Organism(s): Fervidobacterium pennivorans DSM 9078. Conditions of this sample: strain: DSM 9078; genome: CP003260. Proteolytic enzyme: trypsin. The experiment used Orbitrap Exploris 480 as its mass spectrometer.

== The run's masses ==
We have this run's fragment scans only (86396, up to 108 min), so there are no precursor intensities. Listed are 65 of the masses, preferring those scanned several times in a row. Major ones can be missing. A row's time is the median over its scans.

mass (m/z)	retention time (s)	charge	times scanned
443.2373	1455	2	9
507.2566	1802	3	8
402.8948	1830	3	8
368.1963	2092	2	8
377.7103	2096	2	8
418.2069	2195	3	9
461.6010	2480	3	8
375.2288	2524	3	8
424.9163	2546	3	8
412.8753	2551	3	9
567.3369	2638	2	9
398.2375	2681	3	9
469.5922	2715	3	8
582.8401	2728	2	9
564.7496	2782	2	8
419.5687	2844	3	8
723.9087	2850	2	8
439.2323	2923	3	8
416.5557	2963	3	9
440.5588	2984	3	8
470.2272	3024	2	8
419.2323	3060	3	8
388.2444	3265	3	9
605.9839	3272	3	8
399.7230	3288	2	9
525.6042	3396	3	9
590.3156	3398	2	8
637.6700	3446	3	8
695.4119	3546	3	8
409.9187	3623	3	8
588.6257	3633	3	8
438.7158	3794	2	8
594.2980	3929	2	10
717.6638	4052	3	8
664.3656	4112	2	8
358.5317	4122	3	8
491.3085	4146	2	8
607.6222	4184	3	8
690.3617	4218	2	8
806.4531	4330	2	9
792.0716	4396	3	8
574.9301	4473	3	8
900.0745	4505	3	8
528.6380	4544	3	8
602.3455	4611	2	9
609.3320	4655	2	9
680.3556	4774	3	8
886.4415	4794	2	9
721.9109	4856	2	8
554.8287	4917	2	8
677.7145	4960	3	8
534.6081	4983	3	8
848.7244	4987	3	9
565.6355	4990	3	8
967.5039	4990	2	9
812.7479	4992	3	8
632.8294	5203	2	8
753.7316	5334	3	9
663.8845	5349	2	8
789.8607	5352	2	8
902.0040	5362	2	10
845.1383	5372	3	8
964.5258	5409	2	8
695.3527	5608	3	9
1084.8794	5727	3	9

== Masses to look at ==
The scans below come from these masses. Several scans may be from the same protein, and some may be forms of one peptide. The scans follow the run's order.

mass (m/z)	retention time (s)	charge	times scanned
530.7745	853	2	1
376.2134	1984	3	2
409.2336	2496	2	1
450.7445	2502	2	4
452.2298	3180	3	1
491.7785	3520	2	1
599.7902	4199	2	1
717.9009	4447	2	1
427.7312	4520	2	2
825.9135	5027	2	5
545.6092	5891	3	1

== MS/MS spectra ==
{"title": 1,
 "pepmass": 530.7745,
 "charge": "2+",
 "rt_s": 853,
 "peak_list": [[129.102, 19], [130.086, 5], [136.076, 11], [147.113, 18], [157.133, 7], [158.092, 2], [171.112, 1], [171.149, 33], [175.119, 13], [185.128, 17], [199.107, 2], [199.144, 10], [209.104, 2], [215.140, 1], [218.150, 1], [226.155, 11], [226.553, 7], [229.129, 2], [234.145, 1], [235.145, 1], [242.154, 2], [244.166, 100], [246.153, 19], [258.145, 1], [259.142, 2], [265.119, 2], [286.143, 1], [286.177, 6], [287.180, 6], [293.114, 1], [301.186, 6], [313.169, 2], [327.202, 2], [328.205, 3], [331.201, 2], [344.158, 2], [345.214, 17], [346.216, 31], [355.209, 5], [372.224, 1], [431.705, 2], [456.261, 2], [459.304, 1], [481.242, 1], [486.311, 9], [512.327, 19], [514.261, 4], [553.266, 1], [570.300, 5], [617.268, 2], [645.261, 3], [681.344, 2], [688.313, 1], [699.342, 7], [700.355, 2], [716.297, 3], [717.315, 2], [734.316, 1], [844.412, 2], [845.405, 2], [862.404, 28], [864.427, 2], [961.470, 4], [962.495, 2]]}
Fragment assignments:
y1	147.113
y2	218.150
y3	355.209
y4	456.261
y5	570.300
y6	699.342
y7	862.404
y7^2	431.705
y8	961.470
y8^2	481.242
b2	199.144
y1-H2O	129.102
y1-NH3	130.086
a2	171.149
immonium Y	136.076
Candidate peptides:
1. VVYENTHAK (almost certain)
Protein: Permease (DUF2074) (Ferpe_0802, H9UBM5)

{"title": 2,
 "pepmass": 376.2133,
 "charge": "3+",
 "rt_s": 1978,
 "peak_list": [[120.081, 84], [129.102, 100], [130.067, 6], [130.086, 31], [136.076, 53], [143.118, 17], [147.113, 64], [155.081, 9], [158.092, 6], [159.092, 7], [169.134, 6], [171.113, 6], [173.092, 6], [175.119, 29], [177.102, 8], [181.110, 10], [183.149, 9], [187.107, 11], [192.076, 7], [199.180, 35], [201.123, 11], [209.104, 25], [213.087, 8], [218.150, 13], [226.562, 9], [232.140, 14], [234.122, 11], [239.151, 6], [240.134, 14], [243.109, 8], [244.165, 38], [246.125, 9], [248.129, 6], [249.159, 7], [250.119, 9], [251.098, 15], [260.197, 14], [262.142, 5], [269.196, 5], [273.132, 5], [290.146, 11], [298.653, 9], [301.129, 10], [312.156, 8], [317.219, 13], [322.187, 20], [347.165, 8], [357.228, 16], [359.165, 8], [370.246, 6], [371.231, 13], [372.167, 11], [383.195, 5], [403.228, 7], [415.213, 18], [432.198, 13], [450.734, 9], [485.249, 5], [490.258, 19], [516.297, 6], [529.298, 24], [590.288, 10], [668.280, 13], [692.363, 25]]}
Fragment assignments:
y1	147.113
y2	218.150
y3	317.219
y5	529.298
y6	692.363
y7^2	415.213
y8^2	450.734
y1-H2O	129.102
y1-NH3	130.086
y2-NH3	201.123
a2	199.180
int(PDV)	312.156
int(LAH)	322.187
int(AHY)	372.167
int(PDVA)	383.195
int(LAHY)	485.249
immonium Y	136.076
Candidate peptides:
1. LLAHYPDVAK (almost certain)
Protein: Permease (DUF2074) (Ferpe_0802, H9UBM5)

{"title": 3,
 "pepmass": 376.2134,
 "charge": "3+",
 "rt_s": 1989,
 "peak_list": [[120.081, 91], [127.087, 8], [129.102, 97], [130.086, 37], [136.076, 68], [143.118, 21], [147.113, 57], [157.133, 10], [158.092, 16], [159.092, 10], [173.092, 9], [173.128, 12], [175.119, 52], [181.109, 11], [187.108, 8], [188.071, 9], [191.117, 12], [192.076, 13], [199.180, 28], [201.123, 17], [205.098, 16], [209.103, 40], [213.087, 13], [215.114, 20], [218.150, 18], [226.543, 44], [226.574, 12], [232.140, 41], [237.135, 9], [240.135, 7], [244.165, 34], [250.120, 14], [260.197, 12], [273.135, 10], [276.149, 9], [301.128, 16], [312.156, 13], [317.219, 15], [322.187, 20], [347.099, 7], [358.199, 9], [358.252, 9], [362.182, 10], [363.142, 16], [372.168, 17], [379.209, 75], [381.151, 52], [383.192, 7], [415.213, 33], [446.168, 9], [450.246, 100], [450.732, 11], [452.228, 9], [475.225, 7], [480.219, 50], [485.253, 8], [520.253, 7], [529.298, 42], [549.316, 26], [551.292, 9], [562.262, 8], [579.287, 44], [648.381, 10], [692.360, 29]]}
The same precursor as scan 2 and at about the same time. Shared peaks include scan 2's y1, y2, y3, y5, y6, y7^2 and y8^2.
Fragment assignments:
y1	147.113
y2	218.150
y3	317.219
y5	529.298
y6	692.360
y7^2	415.213
y8^2	450.732
y1-H2O	129.102
y1-NH3	130.086
y2-NH3	201.123
a2	199.180
int(PDV)	312.156
int(LAH)	322.187
int(AHY)	372.168
int(PDVA)	383.192
int(LAHY)	485.253
immonium Y	136.076
Candidate peptides:
1. LLAHYPDVAK (almost certain)
Protein: Permease (DUF2074) (Ferpe_0802, H9UBM5)
Probably mixed in: NEHVVVAFGR, 3+, precursor 376.54. Ions: y1 175.119, y2 232.140, y3 379.209, b3 381.151, y4 450.246, b4 480.219, y5 549.316, b5 579.287, y6 648.381

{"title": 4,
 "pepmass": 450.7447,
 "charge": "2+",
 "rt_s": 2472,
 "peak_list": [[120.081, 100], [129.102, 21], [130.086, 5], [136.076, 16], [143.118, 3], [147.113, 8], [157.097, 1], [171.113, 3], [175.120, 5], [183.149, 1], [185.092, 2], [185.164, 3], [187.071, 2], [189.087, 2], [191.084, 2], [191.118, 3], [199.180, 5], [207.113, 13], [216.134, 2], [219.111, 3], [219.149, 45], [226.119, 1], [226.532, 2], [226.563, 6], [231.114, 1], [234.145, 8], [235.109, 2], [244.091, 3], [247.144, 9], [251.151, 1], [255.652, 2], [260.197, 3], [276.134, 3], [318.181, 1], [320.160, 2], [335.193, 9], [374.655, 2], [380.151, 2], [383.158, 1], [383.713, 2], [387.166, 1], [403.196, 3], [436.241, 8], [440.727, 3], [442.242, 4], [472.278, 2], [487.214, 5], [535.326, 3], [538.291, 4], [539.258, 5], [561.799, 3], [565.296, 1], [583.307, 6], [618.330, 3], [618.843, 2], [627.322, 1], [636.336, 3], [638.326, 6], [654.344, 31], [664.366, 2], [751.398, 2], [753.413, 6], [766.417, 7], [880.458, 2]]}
Fragment assignments:
y1	147.113
y2	234.145
y3	335.193
y4	436.241
y5	583.307
y6	654.344
y7	753.413
b2	247.144
b3	318.181
y1-H2O	129.102
y1-NH3	130.086
y2-H2O	216.134
y5-H2O	565.296
y6-H2O	636.336
a2	219.149
int(VA-CO)	143.118
int(VA)	171.113
int(TS)	189.087
int(AF-CO)	191.118
int(AF)	219.111
int(AFT)	320.160
immonium F	120.081
Candidate peptides:
1. FVAFTTSK (almost certain)
Protein: Permease (DUF2074) (Ferpe_0802, H9UBM5)
Probably mixed in: NKEDISEFQIK, 3+, precursor 450.90. Ions: y2 260.197, b4 487.214, y4 535.326, y5 664.366, y6 751.398

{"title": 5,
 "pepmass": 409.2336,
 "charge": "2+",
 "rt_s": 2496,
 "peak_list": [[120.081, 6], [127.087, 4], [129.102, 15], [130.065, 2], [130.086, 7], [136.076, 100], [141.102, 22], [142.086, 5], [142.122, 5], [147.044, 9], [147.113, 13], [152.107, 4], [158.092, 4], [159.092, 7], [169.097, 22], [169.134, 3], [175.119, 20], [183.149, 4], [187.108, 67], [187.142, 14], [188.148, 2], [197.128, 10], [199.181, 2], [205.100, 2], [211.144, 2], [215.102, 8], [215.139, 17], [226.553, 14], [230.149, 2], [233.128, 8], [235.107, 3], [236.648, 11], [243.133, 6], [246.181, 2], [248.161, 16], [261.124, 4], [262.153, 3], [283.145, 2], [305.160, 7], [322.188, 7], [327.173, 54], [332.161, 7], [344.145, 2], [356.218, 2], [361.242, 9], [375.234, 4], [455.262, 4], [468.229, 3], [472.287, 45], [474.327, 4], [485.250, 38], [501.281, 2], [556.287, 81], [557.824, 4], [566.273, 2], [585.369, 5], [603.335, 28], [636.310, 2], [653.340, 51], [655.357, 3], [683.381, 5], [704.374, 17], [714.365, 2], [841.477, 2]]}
Fragment assignments:
y1	175.119
y2	262.153
y3	375.234
y4	472.287
y4^2	236.648
y6	704.374
b2	215.139
y1-NH3	158.092
y4-NH3	455.262
b2-H2O	197.128
a2	187.142
Candidate peptides:
1. LTMPISR (almost certain)
Protein: Permease (DUF2074) (Ferpe_0802, H9UBM5)

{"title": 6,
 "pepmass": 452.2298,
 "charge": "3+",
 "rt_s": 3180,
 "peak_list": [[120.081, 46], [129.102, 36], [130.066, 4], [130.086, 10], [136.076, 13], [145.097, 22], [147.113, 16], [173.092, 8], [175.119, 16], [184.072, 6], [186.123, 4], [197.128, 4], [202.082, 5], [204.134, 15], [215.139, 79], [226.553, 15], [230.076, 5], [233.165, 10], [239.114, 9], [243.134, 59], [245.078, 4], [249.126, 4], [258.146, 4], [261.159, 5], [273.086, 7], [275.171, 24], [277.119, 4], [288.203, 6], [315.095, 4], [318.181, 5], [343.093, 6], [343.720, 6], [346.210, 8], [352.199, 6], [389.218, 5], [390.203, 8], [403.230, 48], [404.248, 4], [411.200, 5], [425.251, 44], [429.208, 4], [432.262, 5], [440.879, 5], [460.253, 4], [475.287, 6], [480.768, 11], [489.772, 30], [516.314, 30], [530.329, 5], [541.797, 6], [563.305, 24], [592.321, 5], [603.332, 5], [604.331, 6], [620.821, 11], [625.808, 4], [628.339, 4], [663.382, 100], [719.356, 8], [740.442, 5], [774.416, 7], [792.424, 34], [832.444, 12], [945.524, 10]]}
Fragment assignments:
y1	175.119
y2	288.203
y4	530.329
y5^2	343.720
y6^2	425.251
y7^2	489.772
y8^2	563.305
y9^2	620.821
b2	230.076
y7-H2O^2	480.768
a2	202.082
immonium F	120.081
immonium Y	136.076
Candidate peptides:
1. NDFEYREILR (almost certain)
Protein: Permease (DUF2074) (Ferpe_0802, H9UBM5)

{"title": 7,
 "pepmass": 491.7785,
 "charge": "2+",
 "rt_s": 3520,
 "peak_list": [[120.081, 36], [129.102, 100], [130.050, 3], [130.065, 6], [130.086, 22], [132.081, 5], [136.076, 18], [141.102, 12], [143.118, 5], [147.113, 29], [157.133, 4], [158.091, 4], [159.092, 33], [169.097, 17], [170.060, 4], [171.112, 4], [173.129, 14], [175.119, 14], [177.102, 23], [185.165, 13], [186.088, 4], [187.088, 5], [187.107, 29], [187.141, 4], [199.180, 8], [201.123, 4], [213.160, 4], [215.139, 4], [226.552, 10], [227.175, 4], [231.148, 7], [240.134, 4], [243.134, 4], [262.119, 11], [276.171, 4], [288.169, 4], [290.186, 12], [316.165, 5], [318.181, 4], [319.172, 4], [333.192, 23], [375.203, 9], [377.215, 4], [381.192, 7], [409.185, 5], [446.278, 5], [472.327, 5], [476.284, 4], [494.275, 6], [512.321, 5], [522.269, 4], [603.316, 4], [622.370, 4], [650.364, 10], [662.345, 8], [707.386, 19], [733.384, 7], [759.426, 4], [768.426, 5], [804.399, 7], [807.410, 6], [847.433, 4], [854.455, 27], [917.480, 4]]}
Fragment assignments:
y1	147.113
y3	446.278
y6	707.386
y7	854.455
b2	276.171
b3	333.192
b6	650.364
y1-H2O	129.102
y1-NH3	130.086
b3-NH3	316.165
a6	622.370
int(FGG)	262.119
int(GFL)	318.181
int(GGFL)	375.203
int(FGGF)	409.185
immonium F	120.081
immonium W	159.092
Candidate peptides:
1. KFGGFLWK (almost certain)
Protein: Permease (DUF2074) (Ferpe_0802, H9UBM5)

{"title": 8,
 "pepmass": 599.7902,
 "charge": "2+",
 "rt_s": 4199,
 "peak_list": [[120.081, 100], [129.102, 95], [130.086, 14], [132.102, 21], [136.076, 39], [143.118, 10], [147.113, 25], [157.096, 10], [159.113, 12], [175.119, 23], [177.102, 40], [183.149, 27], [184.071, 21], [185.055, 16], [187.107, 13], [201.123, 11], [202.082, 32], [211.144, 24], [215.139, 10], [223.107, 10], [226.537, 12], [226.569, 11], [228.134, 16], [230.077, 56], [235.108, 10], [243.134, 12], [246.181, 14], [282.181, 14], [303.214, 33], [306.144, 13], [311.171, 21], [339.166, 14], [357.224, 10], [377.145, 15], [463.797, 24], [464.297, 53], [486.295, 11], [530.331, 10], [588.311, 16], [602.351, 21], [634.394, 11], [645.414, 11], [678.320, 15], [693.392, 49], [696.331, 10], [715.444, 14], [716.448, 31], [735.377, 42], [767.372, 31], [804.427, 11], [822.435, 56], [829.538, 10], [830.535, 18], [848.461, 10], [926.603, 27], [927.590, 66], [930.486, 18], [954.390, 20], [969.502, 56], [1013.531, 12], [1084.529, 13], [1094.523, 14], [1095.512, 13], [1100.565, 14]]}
Fragment assignments:
y1	132.102
y4	530.331
y5	693.392
y6	822.435
y7	969.502
y8	1084.529
b2	230.077
b3	377.145
b7	954.390
y6-H2O	804.427
a2	202.082
immonium F	120.081
immonium Y	136.076
Candidate peptides:
1. NDFEYREIL (almost certain)
Protein: Permease (DUF2074) (Ferpe_0802, H9UBM5)

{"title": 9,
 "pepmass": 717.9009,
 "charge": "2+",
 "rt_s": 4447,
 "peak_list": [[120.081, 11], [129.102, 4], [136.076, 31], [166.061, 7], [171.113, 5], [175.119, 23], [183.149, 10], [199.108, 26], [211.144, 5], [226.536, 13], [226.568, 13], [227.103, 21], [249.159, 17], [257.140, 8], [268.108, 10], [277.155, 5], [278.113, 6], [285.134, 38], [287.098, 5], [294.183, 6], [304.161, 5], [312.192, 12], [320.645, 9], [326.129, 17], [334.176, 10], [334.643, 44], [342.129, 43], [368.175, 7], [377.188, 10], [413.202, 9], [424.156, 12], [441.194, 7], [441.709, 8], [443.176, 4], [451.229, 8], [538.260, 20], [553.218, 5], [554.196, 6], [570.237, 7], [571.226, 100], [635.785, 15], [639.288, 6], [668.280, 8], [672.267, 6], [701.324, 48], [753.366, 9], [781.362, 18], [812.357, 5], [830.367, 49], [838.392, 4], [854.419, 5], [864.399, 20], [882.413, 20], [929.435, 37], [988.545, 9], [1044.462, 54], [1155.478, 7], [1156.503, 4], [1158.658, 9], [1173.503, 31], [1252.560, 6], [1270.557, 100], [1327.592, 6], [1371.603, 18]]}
Fragment assignments:
y9	988.545
y11	1158.658
b2	277.155
b3	334.176
y1-H2O	129.102
a2	249.159
immonium Y	136.076
Candidate peptides:
1. YLGLSLNLQNTAK (highly likely)
Protein: Permease (DUF2074) (Ferpe_0802, H9UBM5)

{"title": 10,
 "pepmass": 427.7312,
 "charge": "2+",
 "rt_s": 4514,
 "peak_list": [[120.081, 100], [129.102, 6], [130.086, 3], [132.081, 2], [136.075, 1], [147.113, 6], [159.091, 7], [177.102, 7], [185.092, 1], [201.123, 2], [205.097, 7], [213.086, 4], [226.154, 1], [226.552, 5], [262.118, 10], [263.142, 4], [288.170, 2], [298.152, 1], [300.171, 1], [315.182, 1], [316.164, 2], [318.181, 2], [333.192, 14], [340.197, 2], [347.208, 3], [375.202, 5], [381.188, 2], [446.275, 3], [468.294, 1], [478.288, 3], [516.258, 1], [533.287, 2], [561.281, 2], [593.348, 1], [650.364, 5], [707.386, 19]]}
Relative to scan 7, the neutral mass is about 128.09 Da lighter. Recurring here: that scan's y1, y3 and y6. Moved by the same mass: scan 7's b3 to 205.097 (b2 here).
Fragment assignments:
y1	147.113
y2	333.192
y3	446.275
y4	593.348
y5	650.364
y6	707.386
b2	205.097
b3	262.118
y1-H2O	129.102
y1-NH3	130.086
y2-H2O	315.182
y2-NH3	316.164
a2	177.102
int(LW)	300.171
int(GFL)	318.181
int(GGFL)	375.202
immonium F	120.081
immonium W	159.091
Candidate peptides:
1. FGGFLWK (almost certain)
Protein: Permease (DUF2074) (Ferpe_0802, H9UBM5)

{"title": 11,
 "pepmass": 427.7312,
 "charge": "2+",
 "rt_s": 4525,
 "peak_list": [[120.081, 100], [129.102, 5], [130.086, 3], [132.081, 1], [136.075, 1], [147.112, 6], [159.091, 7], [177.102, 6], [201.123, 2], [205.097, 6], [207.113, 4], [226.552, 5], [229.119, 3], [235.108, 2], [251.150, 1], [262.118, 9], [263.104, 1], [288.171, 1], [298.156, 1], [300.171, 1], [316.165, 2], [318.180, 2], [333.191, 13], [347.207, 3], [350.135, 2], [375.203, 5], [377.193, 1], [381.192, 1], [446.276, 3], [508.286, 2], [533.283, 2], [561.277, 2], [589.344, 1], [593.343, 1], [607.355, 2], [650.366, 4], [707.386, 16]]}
The same precursor as scan 10 and at about the same time. Recurring here: scan 10's b2, b3, y1, y2, y3, y4, y5 and y6.
Fragment assignments:
y1	147.112
y2	333.191
y3	446.276
y4	593.343
y5	650.366
y6	707.386
b2	205.097
b3	262.118
y1-H2O	129.102
y1-NH3	130.086
y2-NH3	316.165
a2	177.102
int(LW)	300.171
int(GFL)	318.180
int(GGFL)	375.203
immonium F	120.081
immonium W	159.091
Candidate peptides:
1. FGGFLWK (almost certain)
Protein: Permease (DUF2074) (Ferpe_0802, H9UBM5)

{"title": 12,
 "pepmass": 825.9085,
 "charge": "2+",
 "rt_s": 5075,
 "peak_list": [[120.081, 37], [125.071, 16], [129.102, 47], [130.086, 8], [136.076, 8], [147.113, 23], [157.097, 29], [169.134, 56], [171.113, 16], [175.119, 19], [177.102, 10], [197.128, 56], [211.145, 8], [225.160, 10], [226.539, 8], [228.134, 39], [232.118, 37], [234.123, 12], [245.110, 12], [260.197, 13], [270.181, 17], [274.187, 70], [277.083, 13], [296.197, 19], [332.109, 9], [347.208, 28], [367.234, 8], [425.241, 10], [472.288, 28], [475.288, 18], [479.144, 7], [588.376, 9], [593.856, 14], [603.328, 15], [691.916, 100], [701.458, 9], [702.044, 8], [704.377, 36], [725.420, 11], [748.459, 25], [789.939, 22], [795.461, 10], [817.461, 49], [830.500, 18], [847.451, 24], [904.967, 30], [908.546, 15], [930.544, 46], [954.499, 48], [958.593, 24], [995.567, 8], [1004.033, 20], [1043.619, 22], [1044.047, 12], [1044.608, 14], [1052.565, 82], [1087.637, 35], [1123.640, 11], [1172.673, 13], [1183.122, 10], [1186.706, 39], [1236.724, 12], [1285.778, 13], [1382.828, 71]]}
Compared with scan 5, this peptide measures about 833.35 Da heavier. Recurring here: scan 5's y1, y4 and y6.
Fragment assignments:
y1	175.119
y4	472.288
y5	603.328
y6	704.377
y7	817.461
y8	930.544
y10	1172.673
b3	332.109
b4	479.144
Candidate peptides:
1. SDEM[Oxidation]ELLLTMPISR (almost certain)
Protein: Permease (DUF2074) (Ferpe_0802, H9UBM5)

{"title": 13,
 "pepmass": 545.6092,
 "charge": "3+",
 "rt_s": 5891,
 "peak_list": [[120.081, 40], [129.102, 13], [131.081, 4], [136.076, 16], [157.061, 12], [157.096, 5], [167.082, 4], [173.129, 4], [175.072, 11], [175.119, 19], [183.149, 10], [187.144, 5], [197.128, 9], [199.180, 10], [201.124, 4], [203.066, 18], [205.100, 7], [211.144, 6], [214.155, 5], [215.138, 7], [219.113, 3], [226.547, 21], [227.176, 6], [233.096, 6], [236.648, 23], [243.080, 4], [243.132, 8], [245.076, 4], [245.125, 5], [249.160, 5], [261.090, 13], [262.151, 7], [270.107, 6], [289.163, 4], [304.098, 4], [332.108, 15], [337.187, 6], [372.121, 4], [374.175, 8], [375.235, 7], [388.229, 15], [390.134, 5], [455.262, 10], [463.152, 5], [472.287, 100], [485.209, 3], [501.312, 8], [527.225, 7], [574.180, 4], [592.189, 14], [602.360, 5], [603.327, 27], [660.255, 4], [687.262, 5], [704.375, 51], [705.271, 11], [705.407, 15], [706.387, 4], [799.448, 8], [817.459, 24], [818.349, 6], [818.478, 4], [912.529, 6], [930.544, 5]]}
Relative to scan 12, the neutral mass is about 16.00 Da lighter. Recurring here: scan 12's b3, y1, y4, y5, y6, y7 and y8. Shifted by that mass: scan 12's b4 to 463.152.
Fragment assignments:
y1	175.119
y2	262.151
y3	375.235
y4	472.287
y4^2	236.648
y5	603.327
y6	704.375
y7	817.459
y8	930.544
b2	203.066
b3	332.108
b4	463.152
b5	592.189
b6	705.271
y2-NH3	245.125
y4-NH3	455.262
y7-H2O	799.448
y8-H2O	912.529
b5-H2O	574.180
b6-H2O	687.262
a2	175.072
int(IS-CO)	173.129
int(PI-CO)	183.149
int(LT-CO)	187.144
int(LT-H2O)	197.128
int(LL-CO)	199.180
int(IS)	201.124
int(TM-CO)	205.100
int(PI)	211.144
int(LT)	215.138
int(LL)	227.176
int(TM)	233.096
int(EM-H2O)	243.080
int(EL)	243.132
int(DE)	245.076
int(EM)	261.090
int(EME-H2O)	372.121
int(MEL)	374.175
int(EME)	390.134
Candidate peptides:
1. SDEMELLLTMPISR (almost certain)
Protein: Permease (DUF2074) (Ferpe_0802, H9UBM5)

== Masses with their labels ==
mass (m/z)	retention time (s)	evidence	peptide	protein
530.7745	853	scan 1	VVYENTHAK	Permease (DUF2074) (H9UBM5)
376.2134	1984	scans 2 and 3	LLAHYPDVAK	Permease (DUF2074) (H9UBM5)
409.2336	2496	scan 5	LTMPISR	Permease (DUF2074) (H9UBM5)
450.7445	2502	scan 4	FVAFTTSK	Permease (DUF2074) (H9UBM5)
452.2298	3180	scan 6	NDFEYREILR	Permease (DUF2074) (H9UBM5)
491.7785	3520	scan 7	KFGGFLWK	Permease (DUF2074) (H9UBM5)
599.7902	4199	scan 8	NDFEYREIL	Permease (DUF2074) (H9UBM5)
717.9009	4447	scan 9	YLGLSLNLQNTAK	Permease (DUF2074) (H9UBM5)
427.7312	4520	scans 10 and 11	FGGFLWK	Permease (DUF2074) (H9UBM5)
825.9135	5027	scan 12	SDEM[Oxidation]ELLLTMPISR	Permease (DUF2074) (H9UBM5)
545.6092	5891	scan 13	SDEMELLLTMPISR	Permease (DUF2074) (H9UBM5)

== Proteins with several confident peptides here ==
- Scans 1, 2, 3, 4, 5, 6, 7, 8, 9, 10, 11, 12 and 13: 10 peptides of Permease (DUF2074) (Ferpe_0802, H9UBM5). These scans cover residues 10-22, 65-74, 103-116, 225-232, 268-276, 295-302 and 359-368 of its 514 residues.